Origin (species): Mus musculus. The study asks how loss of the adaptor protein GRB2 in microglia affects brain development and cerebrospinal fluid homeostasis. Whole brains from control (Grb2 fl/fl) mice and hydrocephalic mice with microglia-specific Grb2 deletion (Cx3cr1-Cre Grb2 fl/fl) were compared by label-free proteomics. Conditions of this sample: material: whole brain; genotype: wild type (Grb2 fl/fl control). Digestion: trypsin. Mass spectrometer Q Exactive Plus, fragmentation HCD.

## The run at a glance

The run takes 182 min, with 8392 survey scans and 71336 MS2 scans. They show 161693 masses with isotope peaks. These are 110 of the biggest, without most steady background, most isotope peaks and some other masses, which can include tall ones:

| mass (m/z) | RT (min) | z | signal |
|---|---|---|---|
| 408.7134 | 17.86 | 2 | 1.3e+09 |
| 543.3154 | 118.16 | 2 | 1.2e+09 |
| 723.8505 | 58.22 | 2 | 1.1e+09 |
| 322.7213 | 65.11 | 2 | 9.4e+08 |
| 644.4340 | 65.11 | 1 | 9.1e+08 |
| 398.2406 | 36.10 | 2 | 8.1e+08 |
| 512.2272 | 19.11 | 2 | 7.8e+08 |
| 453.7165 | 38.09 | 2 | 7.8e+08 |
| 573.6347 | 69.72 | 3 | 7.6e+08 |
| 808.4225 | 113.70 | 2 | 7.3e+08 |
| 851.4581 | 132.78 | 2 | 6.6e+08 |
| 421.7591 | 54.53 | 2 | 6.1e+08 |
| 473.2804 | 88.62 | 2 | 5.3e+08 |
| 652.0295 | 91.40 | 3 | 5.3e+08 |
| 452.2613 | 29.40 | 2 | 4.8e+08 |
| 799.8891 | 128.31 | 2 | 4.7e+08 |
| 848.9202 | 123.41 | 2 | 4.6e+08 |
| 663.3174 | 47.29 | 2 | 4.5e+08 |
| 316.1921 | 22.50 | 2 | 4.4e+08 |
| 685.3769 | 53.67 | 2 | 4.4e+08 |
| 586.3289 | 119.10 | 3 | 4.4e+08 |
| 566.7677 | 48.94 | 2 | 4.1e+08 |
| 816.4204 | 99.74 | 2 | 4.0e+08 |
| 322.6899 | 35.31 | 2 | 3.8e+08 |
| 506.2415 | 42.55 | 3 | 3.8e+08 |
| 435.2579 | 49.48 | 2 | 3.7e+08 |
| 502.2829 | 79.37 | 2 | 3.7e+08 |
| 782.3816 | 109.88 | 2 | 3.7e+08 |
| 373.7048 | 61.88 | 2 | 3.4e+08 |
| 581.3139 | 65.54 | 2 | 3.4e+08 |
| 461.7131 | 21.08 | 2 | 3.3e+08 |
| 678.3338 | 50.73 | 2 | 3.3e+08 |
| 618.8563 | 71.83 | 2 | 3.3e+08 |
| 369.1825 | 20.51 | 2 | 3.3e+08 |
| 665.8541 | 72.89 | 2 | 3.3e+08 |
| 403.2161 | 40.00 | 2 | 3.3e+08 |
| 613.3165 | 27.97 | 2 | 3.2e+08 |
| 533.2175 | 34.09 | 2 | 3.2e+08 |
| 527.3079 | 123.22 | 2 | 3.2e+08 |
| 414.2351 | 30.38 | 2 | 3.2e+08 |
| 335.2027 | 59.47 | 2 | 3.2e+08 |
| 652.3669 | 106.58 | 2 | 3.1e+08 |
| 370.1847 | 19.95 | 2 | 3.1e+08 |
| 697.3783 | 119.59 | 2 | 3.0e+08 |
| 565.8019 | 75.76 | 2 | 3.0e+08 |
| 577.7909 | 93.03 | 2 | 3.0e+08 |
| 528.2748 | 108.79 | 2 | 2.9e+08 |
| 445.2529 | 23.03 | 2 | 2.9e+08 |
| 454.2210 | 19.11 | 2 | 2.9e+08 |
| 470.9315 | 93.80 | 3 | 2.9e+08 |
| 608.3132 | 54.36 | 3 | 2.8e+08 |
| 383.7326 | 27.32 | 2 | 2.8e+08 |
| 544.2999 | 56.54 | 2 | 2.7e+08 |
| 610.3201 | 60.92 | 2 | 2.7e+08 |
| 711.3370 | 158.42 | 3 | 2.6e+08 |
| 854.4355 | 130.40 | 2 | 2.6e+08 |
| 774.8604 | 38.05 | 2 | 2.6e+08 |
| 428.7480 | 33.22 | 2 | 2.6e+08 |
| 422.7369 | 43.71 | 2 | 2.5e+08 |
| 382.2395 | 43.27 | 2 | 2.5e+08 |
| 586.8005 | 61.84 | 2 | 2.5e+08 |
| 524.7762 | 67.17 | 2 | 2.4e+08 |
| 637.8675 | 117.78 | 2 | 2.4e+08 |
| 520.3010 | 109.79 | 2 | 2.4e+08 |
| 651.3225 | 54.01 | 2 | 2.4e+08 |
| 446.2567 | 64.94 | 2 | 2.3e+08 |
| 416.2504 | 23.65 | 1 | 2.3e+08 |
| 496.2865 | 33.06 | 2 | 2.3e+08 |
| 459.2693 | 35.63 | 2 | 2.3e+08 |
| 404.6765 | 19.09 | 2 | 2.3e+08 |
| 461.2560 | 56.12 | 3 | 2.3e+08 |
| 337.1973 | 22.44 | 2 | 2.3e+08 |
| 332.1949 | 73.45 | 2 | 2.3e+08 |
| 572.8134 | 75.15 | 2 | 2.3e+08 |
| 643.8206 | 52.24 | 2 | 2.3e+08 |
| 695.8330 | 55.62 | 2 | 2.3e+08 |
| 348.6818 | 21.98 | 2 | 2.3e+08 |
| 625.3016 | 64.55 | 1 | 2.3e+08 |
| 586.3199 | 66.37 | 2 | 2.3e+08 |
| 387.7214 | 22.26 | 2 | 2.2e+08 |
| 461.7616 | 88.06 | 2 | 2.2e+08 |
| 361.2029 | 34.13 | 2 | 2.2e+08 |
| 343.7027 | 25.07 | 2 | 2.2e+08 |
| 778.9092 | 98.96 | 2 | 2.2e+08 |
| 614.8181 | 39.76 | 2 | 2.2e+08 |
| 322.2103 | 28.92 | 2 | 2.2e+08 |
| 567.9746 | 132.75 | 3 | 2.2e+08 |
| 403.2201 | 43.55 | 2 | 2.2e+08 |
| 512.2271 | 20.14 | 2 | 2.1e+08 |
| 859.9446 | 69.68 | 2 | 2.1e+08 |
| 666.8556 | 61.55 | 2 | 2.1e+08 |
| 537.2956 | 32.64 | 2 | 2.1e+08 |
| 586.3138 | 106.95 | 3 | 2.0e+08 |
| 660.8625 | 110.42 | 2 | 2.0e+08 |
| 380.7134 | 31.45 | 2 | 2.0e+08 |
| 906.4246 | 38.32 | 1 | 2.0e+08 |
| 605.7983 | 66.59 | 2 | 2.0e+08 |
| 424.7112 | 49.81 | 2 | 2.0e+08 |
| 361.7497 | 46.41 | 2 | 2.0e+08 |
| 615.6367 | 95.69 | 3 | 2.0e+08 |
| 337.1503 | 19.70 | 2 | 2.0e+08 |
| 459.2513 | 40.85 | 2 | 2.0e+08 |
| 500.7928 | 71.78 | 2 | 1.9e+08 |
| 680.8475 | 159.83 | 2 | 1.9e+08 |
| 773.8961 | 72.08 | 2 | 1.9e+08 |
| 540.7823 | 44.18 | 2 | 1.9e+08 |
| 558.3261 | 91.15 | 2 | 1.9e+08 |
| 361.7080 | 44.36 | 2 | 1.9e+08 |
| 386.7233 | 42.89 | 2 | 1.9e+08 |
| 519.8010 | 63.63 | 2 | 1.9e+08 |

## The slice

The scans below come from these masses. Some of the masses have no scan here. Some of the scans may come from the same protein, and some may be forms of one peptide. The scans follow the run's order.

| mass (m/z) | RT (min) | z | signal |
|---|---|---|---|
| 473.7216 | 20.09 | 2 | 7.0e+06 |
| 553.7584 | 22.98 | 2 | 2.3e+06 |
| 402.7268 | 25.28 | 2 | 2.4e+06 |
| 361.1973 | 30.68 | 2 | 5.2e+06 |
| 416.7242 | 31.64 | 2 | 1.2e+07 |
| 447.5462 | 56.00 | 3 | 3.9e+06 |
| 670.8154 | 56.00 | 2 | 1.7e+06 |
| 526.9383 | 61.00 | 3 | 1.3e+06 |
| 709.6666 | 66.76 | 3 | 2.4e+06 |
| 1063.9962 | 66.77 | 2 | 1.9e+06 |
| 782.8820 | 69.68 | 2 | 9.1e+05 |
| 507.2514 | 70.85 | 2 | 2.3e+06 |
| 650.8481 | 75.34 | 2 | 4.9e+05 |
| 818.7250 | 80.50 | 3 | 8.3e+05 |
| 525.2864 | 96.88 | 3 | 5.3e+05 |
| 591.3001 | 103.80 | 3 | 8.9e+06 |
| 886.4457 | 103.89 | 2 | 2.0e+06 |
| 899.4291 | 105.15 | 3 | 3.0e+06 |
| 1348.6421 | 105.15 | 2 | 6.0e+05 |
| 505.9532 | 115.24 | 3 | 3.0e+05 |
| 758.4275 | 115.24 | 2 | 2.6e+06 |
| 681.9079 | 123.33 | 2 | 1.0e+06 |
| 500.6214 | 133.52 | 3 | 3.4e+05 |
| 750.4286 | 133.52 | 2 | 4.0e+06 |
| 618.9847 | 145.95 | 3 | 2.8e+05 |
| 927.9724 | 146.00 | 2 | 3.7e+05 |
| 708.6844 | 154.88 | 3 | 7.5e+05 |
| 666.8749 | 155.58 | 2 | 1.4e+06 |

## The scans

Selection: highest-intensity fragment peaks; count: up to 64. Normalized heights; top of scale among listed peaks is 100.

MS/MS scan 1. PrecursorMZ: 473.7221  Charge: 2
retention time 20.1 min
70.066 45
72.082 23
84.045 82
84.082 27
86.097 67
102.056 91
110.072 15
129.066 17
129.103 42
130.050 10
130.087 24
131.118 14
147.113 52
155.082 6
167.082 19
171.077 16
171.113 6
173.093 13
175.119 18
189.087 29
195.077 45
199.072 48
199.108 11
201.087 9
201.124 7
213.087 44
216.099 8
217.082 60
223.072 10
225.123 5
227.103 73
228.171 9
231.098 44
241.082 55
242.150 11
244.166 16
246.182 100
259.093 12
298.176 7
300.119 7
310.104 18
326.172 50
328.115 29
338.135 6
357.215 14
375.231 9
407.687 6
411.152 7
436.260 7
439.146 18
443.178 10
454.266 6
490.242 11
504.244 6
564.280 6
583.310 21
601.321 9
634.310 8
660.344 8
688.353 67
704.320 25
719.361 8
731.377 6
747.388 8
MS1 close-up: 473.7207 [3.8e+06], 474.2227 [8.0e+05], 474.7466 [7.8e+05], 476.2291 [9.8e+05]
Ions assigned: 147.11 is y1; 246.18 is y2; 601.32 is y5; 688.35 is y6; 259.09 is b2; 129.10 is y1-H2O; 130.09 is y1-NH3; 228.17 is y2-H2O; 357.22 is y3-H2O; 454.27 is y4-H2O; 583.31 is y5-H2O; 241.08 is b2-H2O; 328.12 is b3-H2O; 102.06 is a1; 231.10 is a2; 326.17 is int. PEV; 443.18 is int. ESEP; 70.07 is imm(P); 72.08 is imm(V); 84.05 is imm(E-H2O); 84.08 is imm(K-NH3)
Candidate: EESEPEVK (prob. 0.99)
Source protein: Microtubule-associated protein 1A (Map1a, Q9QYR6)

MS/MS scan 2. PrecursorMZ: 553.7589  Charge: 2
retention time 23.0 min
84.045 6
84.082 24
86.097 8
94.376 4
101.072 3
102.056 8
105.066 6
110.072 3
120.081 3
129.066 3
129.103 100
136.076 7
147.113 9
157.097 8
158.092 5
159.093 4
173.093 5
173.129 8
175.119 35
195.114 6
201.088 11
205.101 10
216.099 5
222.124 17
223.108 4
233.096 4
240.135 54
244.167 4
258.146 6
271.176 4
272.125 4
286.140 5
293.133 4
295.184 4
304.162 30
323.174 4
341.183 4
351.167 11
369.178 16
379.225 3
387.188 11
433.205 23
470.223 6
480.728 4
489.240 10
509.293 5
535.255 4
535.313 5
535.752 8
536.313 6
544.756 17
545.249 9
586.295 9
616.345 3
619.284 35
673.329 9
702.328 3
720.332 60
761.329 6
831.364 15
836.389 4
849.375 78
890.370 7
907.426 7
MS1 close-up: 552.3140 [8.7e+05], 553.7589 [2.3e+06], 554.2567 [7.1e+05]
Ions assigned: 175.12 is y1; 304.16 is y2; 433.21 is y3; 619.28 is y4; 720.33 is y5; 849.38 is y6; 489.24 is y7(2+); 258.15 is b2; 387.19 is b3; 158.09 is y1-NH3; 702.33 is y5-H2O; 831.36 is y6-H2O; 480.73 is y7-NH3(2+); 240.14 is b2-H2O; 369.18 is b3-H2O; 470.22 is b4-H2O; 102.06 is a1; 544.76 is parent-H2O(2+); 545.25 is parent-NH3(2+); 84.05 is imm(E-H2O); 84.08 is imm(K-NH3); 159.09 is imm(W)
Candidate: EKETWEER (prob. 0.99)
Source protein: Microtubule-associated protein 1A (Map1a, Q9QYR6)

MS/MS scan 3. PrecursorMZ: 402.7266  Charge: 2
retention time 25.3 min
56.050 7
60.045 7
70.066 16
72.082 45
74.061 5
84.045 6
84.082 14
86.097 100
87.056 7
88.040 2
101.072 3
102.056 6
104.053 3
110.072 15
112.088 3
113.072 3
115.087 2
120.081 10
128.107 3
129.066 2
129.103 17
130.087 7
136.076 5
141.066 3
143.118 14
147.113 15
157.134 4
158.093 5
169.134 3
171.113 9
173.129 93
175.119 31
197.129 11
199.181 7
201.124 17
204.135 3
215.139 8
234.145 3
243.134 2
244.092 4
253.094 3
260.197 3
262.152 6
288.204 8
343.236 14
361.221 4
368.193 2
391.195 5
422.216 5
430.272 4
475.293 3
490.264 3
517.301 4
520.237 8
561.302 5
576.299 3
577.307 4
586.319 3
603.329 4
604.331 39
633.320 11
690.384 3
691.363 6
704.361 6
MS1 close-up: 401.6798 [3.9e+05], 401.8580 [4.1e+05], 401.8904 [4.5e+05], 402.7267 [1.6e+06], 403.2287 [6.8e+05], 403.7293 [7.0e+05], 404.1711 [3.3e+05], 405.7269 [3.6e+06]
Ions assigned: 147.11 is y1; 343.24 is y3; 430.27 is y4; 517.30 is y5; 604.33 is y6; 201.12 is b2; 129.10 is y1-H2O; 130.09 is y1-NH3; 586.32 is y6-H2O; 60.05 is a1; 173.13 is a2; 169.13 is int. PV-CO; 197.13 is int. PV; 70.07 is imm(P); 72.08 is imm(V); 84.08 is imm(K-NH3); 86.10 is imm(L/I)
Candidate: SLSSSPVK (prob. 0.99)
Source protein: Cdc42 effector protein 4 (Cdc42ep4, Q9JM96)

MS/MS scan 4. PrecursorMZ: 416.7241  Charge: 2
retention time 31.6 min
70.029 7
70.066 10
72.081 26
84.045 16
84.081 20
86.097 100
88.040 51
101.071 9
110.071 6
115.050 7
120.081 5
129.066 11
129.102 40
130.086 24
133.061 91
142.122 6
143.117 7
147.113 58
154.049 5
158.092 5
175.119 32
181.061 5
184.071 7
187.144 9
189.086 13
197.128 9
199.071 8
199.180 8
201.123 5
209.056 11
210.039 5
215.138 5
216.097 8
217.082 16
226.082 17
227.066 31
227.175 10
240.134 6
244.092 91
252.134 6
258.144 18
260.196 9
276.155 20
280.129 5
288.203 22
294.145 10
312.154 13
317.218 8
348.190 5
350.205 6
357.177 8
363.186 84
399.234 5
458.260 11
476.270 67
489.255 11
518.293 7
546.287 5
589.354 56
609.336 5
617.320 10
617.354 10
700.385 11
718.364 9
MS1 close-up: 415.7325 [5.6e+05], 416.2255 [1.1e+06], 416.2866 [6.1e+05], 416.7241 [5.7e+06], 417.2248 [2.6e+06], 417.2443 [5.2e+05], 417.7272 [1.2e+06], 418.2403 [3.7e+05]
Ions assigned: 147.11 is y1; 276.16 is y2; 363.19 is y3; 476.27 is y4; 589.35 is y5; 244.09 is b2; 357.18 is b3; 129.10 is y1-H2O; 130.09 is y1-NH3; 258.14 is y2-H2O; 458.26 is y4-H2O; 700.39 is y6-NH3; 350.21 is y6-H2O(2+); 226.08 is b2-H2O; 227.07 is b2-NH3; 88.04 is a1; 216.10 is a2; 189.09 is int. SE-CO; 199.07 is int. SE-H2O; 199.18 is int. IL-CO; 201.12 is int. LS; 217.08 is int. SE; 227.18 is int. IL; 84.05 is imm(E-H2O); 84.08 is imm(K-NH3); 86.10 is imm(L/I); 101.07 is imm(Q)
Candidate: DQILSEK (prob. 0.99)
Source protein: Microtubule-associated protein 1A (Map1a, Q9QYR6)

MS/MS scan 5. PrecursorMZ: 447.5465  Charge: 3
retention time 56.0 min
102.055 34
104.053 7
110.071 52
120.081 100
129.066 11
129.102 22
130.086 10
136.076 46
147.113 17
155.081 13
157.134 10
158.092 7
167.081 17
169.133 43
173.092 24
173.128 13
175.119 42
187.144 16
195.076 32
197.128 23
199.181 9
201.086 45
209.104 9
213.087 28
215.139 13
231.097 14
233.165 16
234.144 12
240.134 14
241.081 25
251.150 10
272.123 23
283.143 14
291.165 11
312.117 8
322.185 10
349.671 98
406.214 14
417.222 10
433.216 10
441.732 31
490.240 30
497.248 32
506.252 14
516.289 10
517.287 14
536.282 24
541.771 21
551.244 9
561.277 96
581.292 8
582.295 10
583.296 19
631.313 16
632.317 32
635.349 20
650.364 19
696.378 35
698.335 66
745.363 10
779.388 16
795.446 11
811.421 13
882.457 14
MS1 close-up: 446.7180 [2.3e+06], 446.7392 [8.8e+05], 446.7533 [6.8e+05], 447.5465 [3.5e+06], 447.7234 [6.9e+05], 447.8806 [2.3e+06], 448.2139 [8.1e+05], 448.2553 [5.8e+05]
Ions assigned: 175.12 is y1; 490.24 is y3; 561.28 is y4; 698.34 is y5; 349.67 is y5(2+); 811.42 is y6; 406.21 is y6(2+); 882.46 is y7; 441.73 is y7(2+); 506.25 is y8(2+); 541.77 is y9(2+); 158.09 is y1-NH3; 433.22 is y7-NH3(2+); 497.25 is y8-H2O(2+); 241.08 is b2-H2O; 312.12 is b3-H2O; 102.06 is a1; 231.10 is a2; 173.09 is int. EA-CO; 201.09 is int. EA; 209.10 is int. HA; 251.15 is int. LH; 272.12 is int. AEA; 322.19 is int. ALH; 110.07 is imm(H)
Candidate: EEAEALHAWER (prob. 0.99)
Source protein: Microtubule-associated protein 1A (Map1a, Q9QYR6)

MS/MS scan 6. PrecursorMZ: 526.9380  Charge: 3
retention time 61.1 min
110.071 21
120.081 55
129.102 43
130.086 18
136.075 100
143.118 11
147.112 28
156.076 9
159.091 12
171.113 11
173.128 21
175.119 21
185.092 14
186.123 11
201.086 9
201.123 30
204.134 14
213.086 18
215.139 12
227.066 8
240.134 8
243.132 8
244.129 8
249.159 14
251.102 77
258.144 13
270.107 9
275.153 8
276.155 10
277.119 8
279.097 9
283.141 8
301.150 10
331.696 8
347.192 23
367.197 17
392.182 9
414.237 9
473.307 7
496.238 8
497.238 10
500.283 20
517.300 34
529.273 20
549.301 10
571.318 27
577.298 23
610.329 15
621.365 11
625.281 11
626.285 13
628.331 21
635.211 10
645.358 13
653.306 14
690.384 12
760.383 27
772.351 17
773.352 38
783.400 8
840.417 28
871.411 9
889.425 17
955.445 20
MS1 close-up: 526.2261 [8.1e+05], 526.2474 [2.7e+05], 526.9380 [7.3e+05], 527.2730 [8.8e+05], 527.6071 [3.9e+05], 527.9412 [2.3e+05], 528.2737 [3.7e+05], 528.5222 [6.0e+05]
Ions assigned: 147.11 is y1; 276.16 is y2; 347.19 is y3; 517.30 is y5; 645.36 is y6; 760.38 is y7; 889.43 is y8; 186.12 is b2; 301.15 is b3; 414.24 is b4; 577.30 is b5; 690.38 is b6; 129.10 is y1-H2O; 130.09 is y1-NH3; 258.14 is y2-H2O; 628.33 is y6-NH3; 871.41 is y8-H2O; 283.14 is b3-H2O; 549.30 is a5; 392.18 is int. DLY; 136.08 is imm(Y)
Candidate: GKDLYLEDQGLAEK (prob. 0.99)
Source protein: Microtubule-associated protein 1A (Map1a, Q9QYR6)
Probably co-isolated: DYFEEYGK (2+, m/z 525.72): 204.13 is y2; 279.10 is b2; 367.20 is y3; 496.24 is y4; 625.28 is y5; 772.35 is y6

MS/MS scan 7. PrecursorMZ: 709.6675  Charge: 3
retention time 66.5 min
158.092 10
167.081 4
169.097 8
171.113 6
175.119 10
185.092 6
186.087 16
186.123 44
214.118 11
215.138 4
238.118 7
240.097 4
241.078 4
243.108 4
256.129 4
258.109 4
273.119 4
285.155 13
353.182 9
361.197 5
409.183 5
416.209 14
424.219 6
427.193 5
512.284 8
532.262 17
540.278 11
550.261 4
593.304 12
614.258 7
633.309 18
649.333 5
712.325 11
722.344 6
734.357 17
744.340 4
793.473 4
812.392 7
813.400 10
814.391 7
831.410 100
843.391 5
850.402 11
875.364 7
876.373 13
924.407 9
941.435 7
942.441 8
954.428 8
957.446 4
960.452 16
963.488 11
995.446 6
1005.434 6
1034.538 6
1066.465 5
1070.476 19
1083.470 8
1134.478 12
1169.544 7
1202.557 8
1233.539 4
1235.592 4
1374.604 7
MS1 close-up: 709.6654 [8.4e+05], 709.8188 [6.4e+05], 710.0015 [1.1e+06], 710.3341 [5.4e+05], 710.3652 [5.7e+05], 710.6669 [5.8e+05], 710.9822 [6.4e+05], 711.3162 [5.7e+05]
Ions assigned: 175.12 is y1; 361.20 is y2; 532.26 is y4; 633.31 is y5; 734.36 is y6; 831.41 is y7; 416.21 is y7(2+); 960.45 is y8; 1202.56 is y11; 1374.60 is y13; 744.34 is y14(2+); 957.45 is y20(2+); 214.12 is b2; 158.09 is y1-NH3; 813.40 is y7-H2O; 942.44 is y8-H2O; 186.12 is a2; 167.08 is int. PS-H2O; 171.11 is int. GI; 185.09 is int. PS; 238.12 is int. PSA-H2O; 240.10 is int. QE-H2O; 243.11 is int. GGQ; 256.13 is int. PSA; 258.11 is int. QE; 273.12 is int. TGN; 427.19 is int. PSAGGG
Candidate: NVPSAGGGIGDGGQEPTTGNWR (prob. 0.99)
Source protein: Dynamin-1-like protein (Dnm1l, Q8K1M6)
Probably co-isolated: NAVEEYVYEM[Oxidation]R (2+, m/z 709.82): 186.09 is b2; 285.16 is b3; 614.26 is y4; 1005.43 is y7; 1134.48 is y8; 1233.54 is y9

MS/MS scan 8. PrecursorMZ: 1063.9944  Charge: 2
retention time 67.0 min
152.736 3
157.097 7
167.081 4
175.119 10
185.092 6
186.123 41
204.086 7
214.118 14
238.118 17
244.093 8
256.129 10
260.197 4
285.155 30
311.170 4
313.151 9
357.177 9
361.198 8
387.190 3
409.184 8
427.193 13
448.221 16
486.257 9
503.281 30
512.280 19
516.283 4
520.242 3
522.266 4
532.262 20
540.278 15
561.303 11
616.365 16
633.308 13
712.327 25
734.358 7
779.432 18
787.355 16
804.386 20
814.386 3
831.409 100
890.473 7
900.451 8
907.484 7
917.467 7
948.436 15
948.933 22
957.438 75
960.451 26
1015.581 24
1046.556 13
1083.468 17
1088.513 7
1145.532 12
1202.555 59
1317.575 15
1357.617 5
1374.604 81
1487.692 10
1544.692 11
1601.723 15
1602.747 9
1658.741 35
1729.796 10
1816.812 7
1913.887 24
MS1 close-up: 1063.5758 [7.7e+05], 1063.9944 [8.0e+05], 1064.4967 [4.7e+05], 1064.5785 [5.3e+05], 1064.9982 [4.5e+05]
The same neutral mass as scan 7, in a different charge state. The peaks in common include scan 7's y4, y5, y6, y7, y8, y11, y13 and y20(2+).
Ions assigned: 175.12 is y1; 361.20 is y2; 532.26 is y4; 633.31 is y5; 734.36 is y6; 831.41 is y7; 960.45 is y8; 1088.51 is y9; 1145.53 is y10; 1202.56 is y11; 1317.58 is y12; 1374.60 is y13; 1487.69 is y14; 1544.69 is y15; 1601.72 is y16; 1658.74 is y17; 1729.80 is y18; 1816.81 is y19; 1913.89 is y20; 957.44 is y20(2+); 214.12 is b2; 311.17 is b3; 814.39 is y7-NH3; 948.44 is y20-H2O(2+); 948.93 is y20-NH3(2+); 186.12 is a2; 157.10 is int. PS-CO; 167.08 is int. PS-H2O; 185.09 is int. PS; 238.12 is int. PSA-H2O; 256.13 is int. PSA; 285.16 is int. GGGI; 313.15 is int. PSAG; 357.18 is int. PTTG; 427.19 is int. PSAGGG
Candidate: NVPSAGGGIGDGGQEPTTGNWR (prob. 0.99)
Source protein: Dynamin-1-like protein (Dnm1l, Q8K1M6)

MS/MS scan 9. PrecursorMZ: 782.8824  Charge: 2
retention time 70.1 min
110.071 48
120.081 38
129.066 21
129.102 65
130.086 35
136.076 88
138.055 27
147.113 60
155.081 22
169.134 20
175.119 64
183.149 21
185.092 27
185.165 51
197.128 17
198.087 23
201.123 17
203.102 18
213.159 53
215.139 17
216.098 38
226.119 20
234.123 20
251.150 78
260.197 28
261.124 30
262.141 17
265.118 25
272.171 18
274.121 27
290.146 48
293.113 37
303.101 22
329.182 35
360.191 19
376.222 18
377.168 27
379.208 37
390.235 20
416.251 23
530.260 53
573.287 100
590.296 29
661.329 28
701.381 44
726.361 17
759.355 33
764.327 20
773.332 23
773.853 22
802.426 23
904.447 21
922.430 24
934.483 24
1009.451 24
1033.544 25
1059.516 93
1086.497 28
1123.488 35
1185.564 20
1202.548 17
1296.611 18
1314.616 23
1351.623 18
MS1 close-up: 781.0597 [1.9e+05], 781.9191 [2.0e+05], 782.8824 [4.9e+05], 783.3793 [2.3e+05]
Ions assigned: 147.11 is y1; 262.14 is y2; 377.17 is y3; 573.29 is y5; 759.36 is y7; 922.43 is y8; 1009.45 is y9; 1123.49 is y10; 216.10 is b2; 329.18 is b3; 129.10 is y1-H2O; 130.09 is y1-NH3; 198.09 is b2-H2O; 136.08 is imm(Y)
Candidate: QSLLNSYGEPVDDK (prob. 0.99)
Source protein: Dynamin-1-like protein (Dnm1l, Q8K1M6)

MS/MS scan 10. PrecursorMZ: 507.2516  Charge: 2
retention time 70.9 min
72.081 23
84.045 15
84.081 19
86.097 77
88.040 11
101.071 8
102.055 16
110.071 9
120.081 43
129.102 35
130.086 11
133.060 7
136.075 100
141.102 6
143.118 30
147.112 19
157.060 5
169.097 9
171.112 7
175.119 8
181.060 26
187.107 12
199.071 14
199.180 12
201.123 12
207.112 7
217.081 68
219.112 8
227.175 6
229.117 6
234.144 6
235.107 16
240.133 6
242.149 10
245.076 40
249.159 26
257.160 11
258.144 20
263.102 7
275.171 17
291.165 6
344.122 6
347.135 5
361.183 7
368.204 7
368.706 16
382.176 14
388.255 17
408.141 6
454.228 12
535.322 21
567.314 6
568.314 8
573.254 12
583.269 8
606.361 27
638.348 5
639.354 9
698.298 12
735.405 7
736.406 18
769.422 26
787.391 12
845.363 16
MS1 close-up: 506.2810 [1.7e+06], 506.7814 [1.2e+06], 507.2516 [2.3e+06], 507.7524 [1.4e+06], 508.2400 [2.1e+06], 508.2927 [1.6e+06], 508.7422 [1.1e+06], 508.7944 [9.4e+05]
Ions assigned: 147.11 is y1; 275.17 is y2; 388.26 is y3; 535.32 is y4; 606.36 is y5; 769.42 is y6; 245.08 is b2; 408.14 is b3; 129.10 is y1-H2O; 130.09 is y1-NH3; 257.16 is y2-H2O; 258.14 is y2-NH3; 88.04 is a1; 217.08 is a2; 207.11 is int. YA-CO; 219.11 is int. AF; 235.11 is int. YA; 242.15 is int. LQ; 382.18 is int. YAF; 84.05 is imm(E-H2O); 84.08 is imm(K-NH3); 86.10 is imm(L/I); 101.07 is imm(Q); 102.06 is imm(E); 120.08 is imm(F); 136.08 is imm(Y)
Candidate: DEYAFLQK (prob. 0.99)
Source protein: Dynamin-1-like protein (Dnm1l, Q8K1M6)
Probably co-isolated: GLFDEYGSK (2+, m/z 508.24): 171.11 is b2; 234.14 is y2; 291.17 is y3; 454.23 is y4; 583.27 is y5; 698.30 is y6; 845.36 is y7

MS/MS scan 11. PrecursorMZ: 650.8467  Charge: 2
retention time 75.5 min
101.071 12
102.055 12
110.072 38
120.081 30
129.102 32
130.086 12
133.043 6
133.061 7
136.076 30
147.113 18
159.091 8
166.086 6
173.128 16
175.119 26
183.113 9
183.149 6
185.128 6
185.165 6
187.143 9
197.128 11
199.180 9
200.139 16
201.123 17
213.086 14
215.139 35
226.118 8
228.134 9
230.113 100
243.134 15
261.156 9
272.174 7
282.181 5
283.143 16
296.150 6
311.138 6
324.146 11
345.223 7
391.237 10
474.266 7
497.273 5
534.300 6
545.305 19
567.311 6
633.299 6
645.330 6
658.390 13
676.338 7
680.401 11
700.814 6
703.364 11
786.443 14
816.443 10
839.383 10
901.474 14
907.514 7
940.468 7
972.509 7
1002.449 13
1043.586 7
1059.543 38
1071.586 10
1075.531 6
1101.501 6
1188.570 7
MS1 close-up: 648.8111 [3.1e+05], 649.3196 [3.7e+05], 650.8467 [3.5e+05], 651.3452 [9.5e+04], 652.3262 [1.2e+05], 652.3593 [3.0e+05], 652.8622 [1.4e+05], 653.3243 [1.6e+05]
Ions assigned: 133.06 is y1; 230.11 is y2; 497.27 is y5; 1071.59 is b10; 213.09 is y2-NH3; 226.12 is b2-H2O; 1043.59 is a10; 101.07 is imm(Q); 120.08 is imm(F)
Candidate: KDFIATQGPLPN (prob. 0.50); or anything else (prob. 0.50)
Source protein: Receptor-type tyrosine-protein phosphatase eta (Ptprj, Q64455), if the peptide is right

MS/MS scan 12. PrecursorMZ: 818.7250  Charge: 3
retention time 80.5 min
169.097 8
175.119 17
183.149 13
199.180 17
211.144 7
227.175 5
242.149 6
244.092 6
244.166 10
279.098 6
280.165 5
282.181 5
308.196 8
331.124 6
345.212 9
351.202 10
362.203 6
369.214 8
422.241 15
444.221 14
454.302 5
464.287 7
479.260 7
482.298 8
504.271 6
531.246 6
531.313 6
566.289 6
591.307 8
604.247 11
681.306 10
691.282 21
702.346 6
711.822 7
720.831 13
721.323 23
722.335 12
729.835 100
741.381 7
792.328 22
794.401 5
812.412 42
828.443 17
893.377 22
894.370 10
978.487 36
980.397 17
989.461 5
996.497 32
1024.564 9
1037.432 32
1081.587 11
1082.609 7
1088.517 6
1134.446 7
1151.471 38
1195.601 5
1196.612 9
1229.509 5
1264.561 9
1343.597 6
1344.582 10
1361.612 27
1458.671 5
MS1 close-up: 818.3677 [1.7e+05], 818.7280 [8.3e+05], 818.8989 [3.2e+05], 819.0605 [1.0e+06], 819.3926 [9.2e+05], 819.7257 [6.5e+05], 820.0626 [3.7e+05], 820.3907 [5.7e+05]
Ions assigned: 175.12 is y1; 444.22 is y4; 604.25 is y5; 691.28 is y6; 792.33 is y7; 893.38 is y8; 980.40 is y9; 1037.43 is y10; 1151.47 is y11; 1264.56 is y12; 1361.61 is y13; 681.31 is y13(2+); 1458.67 is y14; 729.84 is y14(2+); 169.10 is b2; 282.18 is b3; 369.21 is b4; 482.30 is b5; 812.41 is b8; 996.50 is b10; 1134.45 is y11-NH3; 1343.60 is y13-H2O; 1344.58 is y13-NH3; 720.83 is y14-H2O(2+); 721.32 is y14-NH3(2+); 351.20 is b4-H2O; 464.29 is b5-H2O; 794.40 is b8-H2O; 978.49 is b10-H2O; 454.30 is a5; 183.15 is int. PI-CO; 211.14 is int. PI; 244.09 is int. QD; 308.20 is int. PPL; 331.12 is int. SQD; 422.24 is int. PPLN; 479.26 is int. PPLNG; 566.29 is int. PPLNGS
Candidate: APISLSQDPSPPLNGSTTSC[Carbamidomethyl]GPDR (prob. 0.99)
Source protein: Microtubule-associated protein 1A (Map1a, Q9QYR6)

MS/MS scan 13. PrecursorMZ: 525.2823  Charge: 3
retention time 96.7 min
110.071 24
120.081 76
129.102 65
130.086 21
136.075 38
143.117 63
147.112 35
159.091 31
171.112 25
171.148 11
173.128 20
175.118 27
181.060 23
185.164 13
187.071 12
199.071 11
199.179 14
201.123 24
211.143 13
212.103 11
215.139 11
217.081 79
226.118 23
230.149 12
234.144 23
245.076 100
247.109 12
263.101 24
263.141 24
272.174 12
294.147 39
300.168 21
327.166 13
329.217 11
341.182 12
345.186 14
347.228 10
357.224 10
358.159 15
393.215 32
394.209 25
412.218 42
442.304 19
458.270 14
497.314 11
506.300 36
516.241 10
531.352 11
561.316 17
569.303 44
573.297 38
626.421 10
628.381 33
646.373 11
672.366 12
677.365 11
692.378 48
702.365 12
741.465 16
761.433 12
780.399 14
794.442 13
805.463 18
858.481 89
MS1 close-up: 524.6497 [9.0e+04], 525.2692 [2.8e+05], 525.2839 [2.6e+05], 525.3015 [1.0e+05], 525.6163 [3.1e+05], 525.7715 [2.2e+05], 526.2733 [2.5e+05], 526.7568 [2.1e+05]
Ions assigned: 147.11 is y1; 234.14 is y2; 347.23 is y3; 531.35 is y5; 646.37 is y6; 201.12 is b2; 357.22 is b3; 569.30 is b5; 780.40 is b7; 129.10 is y1-H2O; 130.09 is y1-NH3; 329.22 is y3-H2O; 442.30 is y4-H2O; 173.13 is a2; 120.08 is imm(F)
Candidate: SLRPDPNFDALISK picked at isotope +1 (prob. 0.90)

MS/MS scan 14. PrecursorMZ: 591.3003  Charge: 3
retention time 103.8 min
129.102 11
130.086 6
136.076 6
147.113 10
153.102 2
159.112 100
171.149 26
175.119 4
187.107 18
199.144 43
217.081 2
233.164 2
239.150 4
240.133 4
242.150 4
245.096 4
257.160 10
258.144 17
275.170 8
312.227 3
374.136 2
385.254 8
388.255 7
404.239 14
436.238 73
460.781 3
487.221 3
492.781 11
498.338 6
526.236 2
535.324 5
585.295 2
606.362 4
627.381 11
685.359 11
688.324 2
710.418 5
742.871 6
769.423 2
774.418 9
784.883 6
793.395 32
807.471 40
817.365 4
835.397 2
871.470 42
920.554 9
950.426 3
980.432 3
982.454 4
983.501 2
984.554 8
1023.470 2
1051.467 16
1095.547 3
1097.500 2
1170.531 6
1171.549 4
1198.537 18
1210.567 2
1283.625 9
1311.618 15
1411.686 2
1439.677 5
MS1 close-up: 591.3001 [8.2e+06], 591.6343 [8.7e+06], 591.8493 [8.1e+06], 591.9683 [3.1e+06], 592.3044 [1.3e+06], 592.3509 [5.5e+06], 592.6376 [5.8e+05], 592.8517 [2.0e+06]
Compared with scan 10, this peptide measures about 758.39 Da heavier. Recurring here: that scan's y1, y2, y3, y4, y5 and y6.
Ions assigned: 147.11 is y1; 275.17 is y2; 388.26 is y3; 535.32 is y4; 606.36 is y5; 769.42 is y6; 585.30 is y9(2+); 685.36 is y11(2+); 742.87 is y12(2+); 793.40 is y13(2+); 187.11 is b2; 129.10 is y1-H2O; 130.09 is y1-NH3; 257.16 is y2-H2O; 258.14 is y2-NH3; 784.88 is y13-NH3(2+); 159.11 is a2; 136.08 is imm(Y)
Candidate: SVTDSIRDEYAFLQK (prob. 0.99)
Source protein: Dynamin-1-like protein (Dnm1l, Q8K1M6)
Probably co-isolated: VVLPM[Oxidation]ELPIR (2+, m/z 591.85): 175.12 is y1; 199.14 is b2; 312.23 is b3; 385.25 is y3; 498.34 is y4; 627.38 is y5; 774.42 is y6; 871.47 is y7; 984.55 is y8

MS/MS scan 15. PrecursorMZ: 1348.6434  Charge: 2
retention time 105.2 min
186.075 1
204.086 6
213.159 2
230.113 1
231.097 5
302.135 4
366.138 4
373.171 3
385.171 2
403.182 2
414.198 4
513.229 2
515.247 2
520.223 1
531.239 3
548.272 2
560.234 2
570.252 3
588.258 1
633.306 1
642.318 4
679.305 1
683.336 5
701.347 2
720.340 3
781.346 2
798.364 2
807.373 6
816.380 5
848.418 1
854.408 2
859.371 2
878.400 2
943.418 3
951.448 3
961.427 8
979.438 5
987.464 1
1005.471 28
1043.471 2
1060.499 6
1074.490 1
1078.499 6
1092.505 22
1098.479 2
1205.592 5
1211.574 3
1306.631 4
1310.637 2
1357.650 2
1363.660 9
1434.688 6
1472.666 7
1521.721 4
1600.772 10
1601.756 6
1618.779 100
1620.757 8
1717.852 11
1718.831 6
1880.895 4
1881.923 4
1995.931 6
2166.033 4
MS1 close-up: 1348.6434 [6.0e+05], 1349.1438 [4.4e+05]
Ions assigned: 520.22 is y4; 633.31 is y5; 720.34 is y6; 807.37 is y7; 1005.47 is y9; 1092.51 is y10; 1205.59 is y11; 1306.63 is y12; 1363.66 is y13; 1434.69 is y14; 1521.72 is y15; 1618.78 is y16; 1717.85 is y17; 1880.90 is y18; 1995.93 is y19; 2166.03 is y21; 231.10 is b2; 302.14 is b3; 403.18 is b4; 531.24 is b5; 588.26 is b6; 701.35 is b7; 816.38 is b8; 979.44 is b9; 1078.50 is b10; 373.17 is y3-H2O; 987.46 is y9-H2O; 1074.49 is y10-H2O; 1600.77 is y16-H2O; 1601.76 is y16-NH3; 385.17 is b4-H2O; 513.23 is b5-H2O; 570.25 is b6-H2O; 683.34 is b7-H2O; 798.36 is b8-H2O; 961.43 is b9-H2O; 1060.50 is b10-H2O; 230.11 is int. TQ; 414.20 is int. QGLD
Candidate: TEATQGLDYVPSAGTISPTSSLEEDK (prob. 0.99)
Source protein: Microtubule-associated protein 1A (Map1a, Q9QYR6)

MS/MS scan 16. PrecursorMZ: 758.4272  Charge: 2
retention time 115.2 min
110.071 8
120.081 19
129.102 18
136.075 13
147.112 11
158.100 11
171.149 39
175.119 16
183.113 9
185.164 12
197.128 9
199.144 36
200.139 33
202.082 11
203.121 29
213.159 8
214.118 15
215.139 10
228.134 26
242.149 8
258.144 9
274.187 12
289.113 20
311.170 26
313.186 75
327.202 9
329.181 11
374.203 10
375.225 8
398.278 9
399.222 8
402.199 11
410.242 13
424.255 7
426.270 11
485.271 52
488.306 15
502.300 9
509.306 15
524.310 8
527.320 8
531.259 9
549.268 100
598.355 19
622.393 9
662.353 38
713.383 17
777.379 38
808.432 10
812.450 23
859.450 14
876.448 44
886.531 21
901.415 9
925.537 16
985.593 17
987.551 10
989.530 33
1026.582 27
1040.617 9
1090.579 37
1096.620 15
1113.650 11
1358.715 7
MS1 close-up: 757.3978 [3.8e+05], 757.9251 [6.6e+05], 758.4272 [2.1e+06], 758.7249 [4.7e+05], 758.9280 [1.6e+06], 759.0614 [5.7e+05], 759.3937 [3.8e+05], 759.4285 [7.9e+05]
Ions assigned: 147.11 is y1; 549.27 is y5; 662.35 is y6; 777.38 is y7; 876.45 is y8; 989.53 is y9; 1090.58 is y10; 199.14 is b2; 313.19 is b3; 426.27 is b4; 527.32 is b5; 129.10 is y1-H2O; 485.27 is y5-CH4SO; 531.26 is y5-H2O; 598.36 is y6-CH4SO; 713.38 is y7-CH4SO; 812.45 is y8-CH4SO; 925.54 is y9-CH4SO; 1026.58 is y10-CH4SO; 509.31 is b5-H2O; 622.39 is b6-H2O; 171.15 is a2; 398.28 is a4; 185.16 is int. LV-CO; 197.13 is int. LT-H2O; 200.14 is int. NL-CO; 213.16 is int. LV; 214.12 is int. VN; 215.14 is int. LT; 228.13 is int. NL; 311.17 is int. NLT-H2O; 327.20 is int. VNL; 329.18 is int. NLT
Candidate: VVNLTLVDLPGM[Oxidation]TK (prob. 0.99)
Source protein: Dynamin-1-like protein (Dnm1l, Q8K1M6)

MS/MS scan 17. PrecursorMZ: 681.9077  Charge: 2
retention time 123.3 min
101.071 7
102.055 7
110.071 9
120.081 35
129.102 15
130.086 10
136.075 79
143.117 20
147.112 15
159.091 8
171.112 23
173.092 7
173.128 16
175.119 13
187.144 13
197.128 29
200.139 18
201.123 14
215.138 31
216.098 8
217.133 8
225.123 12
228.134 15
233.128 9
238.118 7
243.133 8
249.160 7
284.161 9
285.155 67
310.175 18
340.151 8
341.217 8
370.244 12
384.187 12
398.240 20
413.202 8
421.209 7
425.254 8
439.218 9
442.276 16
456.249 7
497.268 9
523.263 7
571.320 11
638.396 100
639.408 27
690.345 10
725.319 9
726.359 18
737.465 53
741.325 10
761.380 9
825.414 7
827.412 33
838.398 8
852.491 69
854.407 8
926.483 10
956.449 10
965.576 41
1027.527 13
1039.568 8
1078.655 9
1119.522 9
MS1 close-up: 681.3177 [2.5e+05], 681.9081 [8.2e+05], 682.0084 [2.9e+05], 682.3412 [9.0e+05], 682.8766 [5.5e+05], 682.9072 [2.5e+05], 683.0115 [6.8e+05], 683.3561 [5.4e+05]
Ions assigned: 175.12 is y1; 442.28 is y4; 638.40 is y6; 737.47 is y7; 852.49 is y8; 965.58 is y9; 1078.66 is y10; 171.11 is b2; 285.16 is b3; 398.24 is b4; 425.25 is y4-NH3; 143.12 is a2; 370.24 is a4; 341.22 is int. NLL
Candidate: AVNLLDVPVPVAR (prob. 0.99)
Source protein: Dynamin-1-like protein (Dnm1l, Q8K1M6)

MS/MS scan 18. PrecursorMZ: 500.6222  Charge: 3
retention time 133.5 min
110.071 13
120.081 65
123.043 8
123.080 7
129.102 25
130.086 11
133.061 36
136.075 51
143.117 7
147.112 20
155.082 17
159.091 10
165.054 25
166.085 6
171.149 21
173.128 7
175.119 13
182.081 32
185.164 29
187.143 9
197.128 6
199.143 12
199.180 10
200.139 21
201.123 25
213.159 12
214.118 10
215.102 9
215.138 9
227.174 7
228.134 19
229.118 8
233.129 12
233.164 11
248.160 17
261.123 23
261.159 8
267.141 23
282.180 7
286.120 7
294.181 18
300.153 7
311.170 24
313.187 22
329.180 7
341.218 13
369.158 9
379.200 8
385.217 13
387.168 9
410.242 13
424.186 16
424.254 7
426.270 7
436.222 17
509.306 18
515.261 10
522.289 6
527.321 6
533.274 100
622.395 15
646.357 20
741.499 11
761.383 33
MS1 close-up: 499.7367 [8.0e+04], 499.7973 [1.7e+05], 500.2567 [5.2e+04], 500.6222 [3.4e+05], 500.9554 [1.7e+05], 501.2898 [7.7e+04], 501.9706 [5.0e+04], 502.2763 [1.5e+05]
Against scan 16, the neutral mass is about 16.00 Da lighter. Recurring here: scan 16's b2, b3, b4, b5 and y1. Moved by the same mass: scan 16's y5 to 533.27, y6 to 646.36, y7 to 761.38.
Ions assigned: 147.11 is y1; 248.16 is y2; 379.20 is y3; 436.22 is y4; 533.27 is y5; 267.14 is y5(2+); 646.36 is y6; 761.38 is y7; 199.14 is b2; 313.19 is b3; 426.27 is b4; 527.32 is b5; 129.10 is y1-H2O; 130.09 is y1-NH3; 515.26 is y5-H2O; 509.31 is b5-H2O; 622.40 is b6-H2O; 171.15 is a2; 286.12 is int. PGM; 311.17 is int. NLT-H2O; 329.18 is int. NLT; 387.17 is int. PGMT
Candidate: VVNLTLVDLPGMTK (prob. 0.99)
Source protein: Dynamin-1-like protein (Dnm1l, Q8K1M6)

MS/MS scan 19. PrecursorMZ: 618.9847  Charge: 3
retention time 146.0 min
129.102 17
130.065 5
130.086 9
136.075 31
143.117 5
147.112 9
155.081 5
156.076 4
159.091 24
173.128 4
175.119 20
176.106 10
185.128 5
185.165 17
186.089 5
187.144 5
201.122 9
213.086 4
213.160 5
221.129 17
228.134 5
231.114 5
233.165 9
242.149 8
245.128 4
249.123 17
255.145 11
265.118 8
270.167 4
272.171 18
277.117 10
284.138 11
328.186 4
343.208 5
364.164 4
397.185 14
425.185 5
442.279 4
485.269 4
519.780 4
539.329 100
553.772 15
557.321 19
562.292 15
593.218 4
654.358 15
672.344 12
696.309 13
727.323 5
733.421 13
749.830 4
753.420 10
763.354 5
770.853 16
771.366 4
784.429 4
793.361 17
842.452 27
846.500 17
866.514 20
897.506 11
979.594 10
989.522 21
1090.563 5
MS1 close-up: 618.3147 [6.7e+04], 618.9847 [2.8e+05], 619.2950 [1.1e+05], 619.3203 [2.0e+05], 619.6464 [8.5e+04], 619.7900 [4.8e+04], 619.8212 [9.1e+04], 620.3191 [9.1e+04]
Ions assigned: 175.12 is y1; 272.17 is y2; 343.21 is y3; 442.28 is y4; 539.33 is y5; 270.17 is y5(2+); 654.36 is y6; 753.42 is y7; 866.51 is y8; 979.59 is y9; 593.22 is b5; 255.15 is y2-NH3; 265.12 is a2; 328.19 is int. LVD; 136.08 is imm(Y); 159.09 is imm(W)
Candidate: YEDANPWLLVDPVAPR (prob. 0.99)
Source protein: Multiple inositol polyphosphate phosphatase 1 (Minpp1, Q9Z2L6)

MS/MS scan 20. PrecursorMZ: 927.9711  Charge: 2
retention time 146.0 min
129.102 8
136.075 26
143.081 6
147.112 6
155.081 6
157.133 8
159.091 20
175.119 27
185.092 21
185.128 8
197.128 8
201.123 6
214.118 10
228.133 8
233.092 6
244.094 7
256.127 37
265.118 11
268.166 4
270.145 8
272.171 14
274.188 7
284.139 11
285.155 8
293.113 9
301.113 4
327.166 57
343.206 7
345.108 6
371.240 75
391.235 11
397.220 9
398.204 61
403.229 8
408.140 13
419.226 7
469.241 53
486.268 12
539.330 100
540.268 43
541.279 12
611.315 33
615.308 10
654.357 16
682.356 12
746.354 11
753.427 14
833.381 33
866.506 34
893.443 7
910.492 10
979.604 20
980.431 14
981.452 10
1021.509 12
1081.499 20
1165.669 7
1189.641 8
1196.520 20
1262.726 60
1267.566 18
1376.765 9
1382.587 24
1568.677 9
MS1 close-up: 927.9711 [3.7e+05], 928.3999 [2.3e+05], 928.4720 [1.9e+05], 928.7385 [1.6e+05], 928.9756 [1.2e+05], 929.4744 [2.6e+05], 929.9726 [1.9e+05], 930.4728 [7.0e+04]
The same neutral mass as scan 19, in a different charge state and at about the same time. Shared peaks include that scan's y1, y2, y3, y5, y6, y7 and y8.
Ions assigned: 175.12 is y1; 272.17 is y2; 343.21 is y3; 539.33 is y5; 654.36 is y6; 753.43 is y7; 866.51 is y8; 1165.67 is y10; 1262.73 is y11; 1376.77 is y12; 293.11 is b2; 408.14 is b3; 265.12 is a2; 268.17 is int. PVA; 301.11 is int. DAN; 397.22 is int. PWL; 136.08 is imm(Y); 159.09 is imm(W)
Candidate: YEDANPWLLVDPVAPR (prob. 0.99)
Source protein: Multiple inositol polyphosphate phosphatase 1 (Minpp1, Q9Z2L6)

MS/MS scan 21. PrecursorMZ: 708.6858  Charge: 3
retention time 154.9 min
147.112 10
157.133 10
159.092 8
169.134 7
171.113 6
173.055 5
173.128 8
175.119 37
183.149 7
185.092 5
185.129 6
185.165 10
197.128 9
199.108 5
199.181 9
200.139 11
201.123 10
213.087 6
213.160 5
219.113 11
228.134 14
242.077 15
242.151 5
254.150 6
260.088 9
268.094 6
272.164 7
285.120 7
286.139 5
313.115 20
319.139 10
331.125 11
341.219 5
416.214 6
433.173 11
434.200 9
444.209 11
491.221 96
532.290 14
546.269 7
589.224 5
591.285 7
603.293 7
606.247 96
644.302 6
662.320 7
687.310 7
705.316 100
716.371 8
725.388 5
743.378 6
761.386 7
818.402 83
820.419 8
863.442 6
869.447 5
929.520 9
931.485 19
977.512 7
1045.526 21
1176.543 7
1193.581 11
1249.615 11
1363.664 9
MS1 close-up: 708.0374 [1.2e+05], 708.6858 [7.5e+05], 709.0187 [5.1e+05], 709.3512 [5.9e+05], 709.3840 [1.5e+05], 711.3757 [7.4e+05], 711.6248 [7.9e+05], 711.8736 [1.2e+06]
Ions assigned: 175.12 is y1; 434.20 is y4; 491.22 is y5; 606.25 is y6; 705.32 is y7; 818.40 is y8; 931.49 is y9; 1045.53 is y10; 1249.62 is y12; 1363.66 is y13; 173.06 is b2; 260.09 is b3; 331.13 is b4; 444.21 is b5; 662.32 is b7; 761.39 is b8; 589.22 is y6-NH3; 687.31 is y7-H2O; 242.08 is b3-H2O; 313.12 is b4-H2O; 644.30 is b7-H2O; 743.38 is b8-H2O; 1176.54 is b12-NH3; 416.21 is a5; 157.13 is int. AL-CO; 171.11 is int. AV; 185.13 is int. AL; 185.17 is int. LV-CO; 200.14 is int. NI-CO; 213.16 is int. LV; 219.11 is int. FA; 228.13 is int. NI; 319.14 is int. NGF; 341.22 is int. NIL
Candidate: GDSALFAVNGFNILVDGGSDR (prob. 0.99)
Source protein: Microtubule-associated protein 1A (Map1a, Q9QYR6)

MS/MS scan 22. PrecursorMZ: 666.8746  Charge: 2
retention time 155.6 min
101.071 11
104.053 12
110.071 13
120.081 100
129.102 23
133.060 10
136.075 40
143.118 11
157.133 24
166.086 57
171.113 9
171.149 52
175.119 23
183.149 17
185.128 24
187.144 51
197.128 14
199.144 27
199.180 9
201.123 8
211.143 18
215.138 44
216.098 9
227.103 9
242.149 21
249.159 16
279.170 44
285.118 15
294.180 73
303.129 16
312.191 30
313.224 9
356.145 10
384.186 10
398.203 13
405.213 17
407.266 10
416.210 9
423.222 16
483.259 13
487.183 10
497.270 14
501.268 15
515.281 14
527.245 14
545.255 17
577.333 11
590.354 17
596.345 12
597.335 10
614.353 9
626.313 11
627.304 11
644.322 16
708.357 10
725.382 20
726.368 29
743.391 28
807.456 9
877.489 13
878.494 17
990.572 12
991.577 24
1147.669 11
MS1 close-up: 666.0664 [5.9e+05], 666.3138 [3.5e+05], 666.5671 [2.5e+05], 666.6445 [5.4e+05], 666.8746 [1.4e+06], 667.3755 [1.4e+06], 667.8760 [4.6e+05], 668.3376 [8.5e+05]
Ions assigned: 166.09 is y1; 279.17 is y2; 590.35 is y5; 199.14 is b2; 501.27 is b5; 614.35 is b6; 743.39 is b7; 483.26 is b5-H2O; 725.38 is b7-H2O; 726.37 is b7-NH3; 171.15 is a2; 285.12 is int. SNT-H2O; 294.18 is int. PLT-H2O; 303.13 is int. SNT; 312.19 is int. PLT; 416.21 is int. SNTI; 120.08 is imm(F)
Candidate: VVSNTIEPLTLF (prob. 0.99)
Source protein: Microtubule-associated protein 1A (Map1a, Q9QYR6)

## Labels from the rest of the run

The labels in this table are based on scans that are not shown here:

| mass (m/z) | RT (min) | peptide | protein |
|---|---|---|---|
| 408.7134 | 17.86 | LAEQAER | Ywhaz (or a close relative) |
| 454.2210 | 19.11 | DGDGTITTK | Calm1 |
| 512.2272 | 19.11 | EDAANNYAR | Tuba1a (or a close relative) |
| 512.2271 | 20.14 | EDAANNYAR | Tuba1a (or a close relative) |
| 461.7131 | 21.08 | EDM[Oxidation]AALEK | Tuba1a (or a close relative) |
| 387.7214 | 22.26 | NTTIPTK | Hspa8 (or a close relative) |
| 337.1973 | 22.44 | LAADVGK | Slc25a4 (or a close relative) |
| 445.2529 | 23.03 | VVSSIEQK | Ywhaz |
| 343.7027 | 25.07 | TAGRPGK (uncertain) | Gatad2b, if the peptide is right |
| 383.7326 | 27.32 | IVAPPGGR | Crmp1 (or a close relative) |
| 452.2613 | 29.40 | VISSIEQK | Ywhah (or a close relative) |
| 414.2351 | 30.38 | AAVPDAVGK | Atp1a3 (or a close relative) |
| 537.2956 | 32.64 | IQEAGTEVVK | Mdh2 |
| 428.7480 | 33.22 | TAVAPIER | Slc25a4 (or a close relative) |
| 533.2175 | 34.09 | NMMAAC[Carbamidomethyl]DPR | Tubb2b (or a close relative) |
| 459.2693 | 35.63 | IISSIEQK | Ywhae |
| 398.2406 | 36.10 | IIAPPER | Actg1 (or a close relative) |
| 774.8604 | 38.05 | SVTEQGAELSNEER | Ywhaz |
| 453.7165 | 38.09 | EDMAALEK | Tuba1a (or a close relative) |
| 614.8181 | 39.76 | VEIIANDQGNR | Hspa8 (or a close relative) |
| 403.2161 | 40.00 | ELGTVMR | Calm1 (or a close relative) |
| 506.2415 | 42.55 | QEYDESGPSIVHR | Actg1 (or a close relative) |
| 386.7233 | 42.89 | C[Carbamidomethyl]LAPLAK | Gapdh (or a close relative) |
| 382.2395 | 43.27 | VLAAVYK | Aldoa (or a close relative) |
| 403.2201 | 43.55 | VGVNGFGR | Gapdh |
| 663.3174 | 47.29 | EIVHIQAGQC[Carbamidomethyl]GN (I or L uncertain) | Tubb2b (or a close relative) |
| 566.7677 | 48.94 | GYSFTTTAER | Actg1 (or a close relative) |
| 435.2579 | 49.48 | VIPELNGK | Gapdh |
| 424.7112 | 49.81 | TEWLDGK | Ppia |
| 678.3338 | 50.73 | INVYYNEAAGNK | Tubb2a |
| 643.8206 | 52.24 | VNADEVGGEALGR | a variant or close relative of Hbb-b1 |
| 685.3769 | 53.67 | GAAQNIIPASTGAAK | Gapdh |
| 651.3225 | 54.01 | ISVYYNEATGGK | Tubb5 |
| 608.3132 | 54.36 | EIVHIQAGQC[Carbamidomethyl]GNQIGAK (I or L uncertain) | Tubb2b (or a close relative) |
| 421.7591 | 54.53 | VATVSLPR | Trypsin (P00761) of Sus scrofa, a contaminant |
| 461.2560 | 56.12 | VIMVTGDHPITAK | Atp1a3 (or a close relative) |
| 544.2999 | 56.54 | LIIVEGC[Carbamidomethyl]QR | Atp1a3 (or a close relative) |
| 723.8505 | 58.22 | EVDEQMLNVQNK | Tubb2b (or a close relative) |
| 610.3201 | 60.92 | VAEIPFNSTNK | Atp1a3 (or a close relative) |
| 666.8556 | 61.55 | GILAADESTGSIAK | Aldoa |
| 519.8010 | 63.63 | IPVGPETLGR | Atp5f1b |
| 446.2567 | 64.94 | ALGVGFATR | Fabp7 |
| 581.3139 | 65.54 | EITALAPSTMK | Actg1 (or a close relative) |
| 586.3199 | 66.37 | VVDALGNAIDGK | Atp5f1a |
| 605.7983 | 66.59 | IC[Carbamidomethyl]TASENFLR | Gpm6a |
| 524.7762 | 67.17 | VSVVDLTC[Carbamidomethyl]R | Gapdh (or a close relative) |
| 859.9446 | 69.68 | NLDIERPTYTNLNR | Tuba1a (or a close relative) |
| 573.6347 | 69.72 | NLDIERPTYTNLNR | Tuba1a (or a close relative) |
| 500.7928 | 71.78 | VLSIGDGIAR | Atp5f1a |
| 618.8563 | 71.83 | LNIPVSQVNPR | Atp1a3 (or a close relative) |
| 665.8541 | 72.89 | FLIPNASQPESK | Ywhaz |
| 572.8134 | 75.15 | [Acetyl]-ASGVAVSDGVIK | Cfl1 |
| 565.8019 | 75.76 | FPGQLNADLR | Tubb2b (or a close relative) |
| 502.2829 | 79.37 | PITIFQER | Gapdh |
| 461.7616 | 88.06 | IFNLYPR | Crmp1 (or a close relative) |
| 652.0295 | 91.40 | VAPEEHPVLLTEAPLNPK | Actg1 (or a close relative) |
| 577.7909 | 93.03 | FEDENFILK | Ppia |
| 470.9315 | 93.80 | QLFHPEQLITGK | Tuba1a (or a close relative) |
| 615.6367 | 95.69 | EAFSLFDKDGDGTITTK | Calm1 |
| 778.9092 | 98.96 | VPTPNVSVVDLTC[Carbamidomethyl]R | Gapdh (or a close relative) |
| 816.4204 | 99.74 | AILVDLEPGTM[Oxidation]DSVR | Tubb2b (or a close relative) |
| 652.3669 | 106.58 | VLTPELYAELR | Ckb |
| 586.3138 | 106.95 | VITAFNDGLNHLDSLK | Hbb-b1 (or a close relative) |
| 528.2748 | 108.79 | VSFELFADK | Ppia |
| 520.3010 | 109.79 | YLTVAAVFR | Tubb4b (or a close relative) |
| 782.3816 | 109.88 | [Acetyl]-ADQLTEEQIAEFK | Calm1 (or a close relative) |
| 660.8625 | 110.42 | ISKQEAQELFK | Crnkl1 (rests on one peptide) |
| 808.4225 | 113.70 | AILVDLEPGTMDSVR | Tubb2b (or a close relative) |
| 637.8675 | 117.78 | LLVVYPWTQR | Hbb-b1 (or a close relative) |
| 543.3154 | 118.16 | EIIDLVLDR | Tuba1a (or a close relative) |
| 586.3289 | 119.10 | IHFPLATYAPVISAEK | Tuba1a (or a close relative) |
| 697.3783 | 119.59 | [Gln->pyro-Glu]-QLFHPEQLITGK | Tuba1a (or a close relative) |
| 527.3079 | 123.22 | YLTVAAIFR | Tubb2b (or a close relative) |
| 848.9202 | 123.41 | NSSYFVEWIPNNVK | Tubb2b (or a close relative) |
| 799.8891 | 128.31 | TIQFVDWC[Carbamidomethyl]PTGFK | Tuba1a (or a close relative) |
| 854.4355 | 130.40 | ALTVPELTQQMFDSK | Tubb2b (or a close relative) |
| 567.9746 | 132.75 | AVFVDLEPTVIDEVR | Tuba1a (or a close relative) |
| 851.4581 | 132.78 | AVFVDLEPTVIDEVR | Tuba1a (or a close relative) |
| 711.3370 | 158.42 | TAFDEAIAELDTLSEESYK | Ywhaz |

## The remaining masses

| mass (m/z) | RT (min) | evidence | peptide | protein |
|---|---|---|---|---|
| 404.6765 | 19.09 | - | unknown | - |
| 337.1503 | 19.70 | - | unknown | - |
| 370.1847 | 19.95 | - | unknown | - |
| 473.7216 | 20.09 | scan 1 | EESEPEVK | Map1a |
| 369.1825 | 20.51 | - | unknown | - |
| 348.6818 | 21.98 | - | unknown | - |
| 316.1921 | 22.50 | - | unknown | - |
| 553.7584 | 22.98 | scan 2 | EKETWEER | Map1a |
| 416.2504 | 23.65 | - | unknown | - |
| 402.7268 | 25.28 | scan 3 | SLSSSPVK | Cdc42ep4 |
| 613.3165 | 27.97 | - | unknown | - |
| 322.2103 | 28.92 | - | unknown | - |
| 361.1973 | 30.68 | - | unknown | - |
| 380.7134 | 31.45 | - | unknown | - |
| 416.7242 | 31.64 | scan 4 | DQILSEK | Map1a |
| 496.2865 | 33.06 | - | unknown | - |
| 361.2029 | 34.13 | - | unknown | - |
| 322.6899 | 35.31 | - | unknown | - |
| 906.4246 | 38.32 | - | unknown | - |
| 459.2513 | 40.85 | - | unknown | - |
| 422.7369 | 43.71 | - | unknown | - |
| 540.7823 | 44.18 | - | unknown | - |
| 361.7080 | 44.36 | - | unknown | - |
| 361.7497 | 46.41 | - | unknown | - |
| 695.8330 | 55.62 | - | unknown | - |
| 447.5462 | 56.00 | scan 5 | EEAEALHAWER | Map1a |
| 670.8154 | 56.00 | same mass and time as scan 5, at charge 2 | EEAEALHAWER | Map1a |
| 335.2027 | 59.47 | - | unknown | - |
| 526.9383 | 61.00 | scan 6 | GKDLYLEDQGLAEK | Map1a |
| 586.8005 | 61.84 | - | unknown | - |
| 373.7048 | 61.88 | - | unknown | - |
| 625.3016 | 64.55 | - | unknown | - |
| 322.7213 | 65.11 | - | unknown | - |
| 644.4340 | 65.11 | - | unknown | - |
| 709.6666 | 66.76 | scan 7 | NVPSAGGGIGDGGQEPTTGNWR | Dnm1l |
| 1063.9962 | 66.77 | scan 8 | NVPSAGGGIGDGGQEPTTGNWR | Dnm1l |
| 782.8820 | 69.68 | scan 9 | QSLLNSYGEPVDDK | Dnm1l |
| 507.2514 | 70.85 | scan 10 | DEYAFLQK | Dnm1l |
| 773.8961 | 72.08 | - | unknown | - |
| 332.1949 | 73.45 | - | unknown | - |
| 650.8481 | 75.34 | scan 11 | KDFIATQGPLPN (uncertain) | Ptprj, if the peptide is right |
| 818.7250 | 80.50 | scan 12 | APISLSQDPSPPLNGSTTSC[Carbamidomethyl]GPDR | Map1a |
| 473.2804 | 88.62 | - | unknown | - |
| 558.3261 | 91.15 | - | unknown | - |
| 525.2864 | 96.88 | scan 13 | SLRPDPNFDALISK picked at isotope +1 | - |
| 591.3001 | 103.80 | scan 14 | SVTDSIRDEYAFLQK | Dnm1l |
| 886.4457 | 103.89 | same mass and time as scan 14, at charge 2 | SVTDSIRDEYAFLQK | Dnm1l |
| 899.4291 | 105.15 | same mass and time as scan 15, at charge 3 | TEATQGLDYVPSAGTISPTSSLEEDK | Map1a |
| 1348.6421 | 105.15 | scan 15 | TEATQGLDYVPSAGTISPTSSLEEDK | Map1a |
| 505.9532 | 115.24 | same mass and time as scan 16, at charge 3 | VVNLTLVDLPGM[Oxidation]TK | Dnm1l |
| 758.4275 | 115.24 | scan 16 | VVNLTLVDLPGM[Oxidation]TK | Dnm1l |
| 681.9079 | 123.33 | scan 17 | AVNLLDVPVPVAR | Dnm1l |
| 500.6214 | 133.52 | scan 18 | VVNLTLVDLPGMTK | Dnm1l |
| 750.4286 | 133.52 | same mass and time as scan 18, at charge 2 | VVNLTLVDLPGMTK | Dnm1l |
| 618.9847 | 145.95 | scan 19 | YEDANPWLLVDPVAPR | Minpp1 |
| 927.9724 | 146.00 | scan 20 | YEDANPWLLVDPVAPR | Minpp1 |
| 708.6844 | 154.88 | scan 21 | GDSALFAVNGFNILVDGGSDR | Map1a |
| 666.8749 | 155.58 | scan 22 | VVSNTIEPLTLF | Map1a |
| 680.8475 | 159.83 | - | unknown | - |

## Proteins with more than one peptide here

- Scans 1, 2, 4, 5, 6, 12, 15, 21 and 22: 9 peptides of Microtubule-associated protein 1A (Map1a, Q9QYR6). These scans cover residues 48-68, 179-190, 618-625, 642-649, 879-904, 1356-1362, 1417-1430, 2039-2062 and 2358-2368 of its 2776 residues.
- Scans 7, 8, 9, 10, 14, 16, 17 and 18: 6 peptides of Dynamin-1-like protein (Dnm1l, Q8K1M6). These scans cover residues 139-152, 257-271, 316-329, 569-590 and 622-634 of its 736 residues.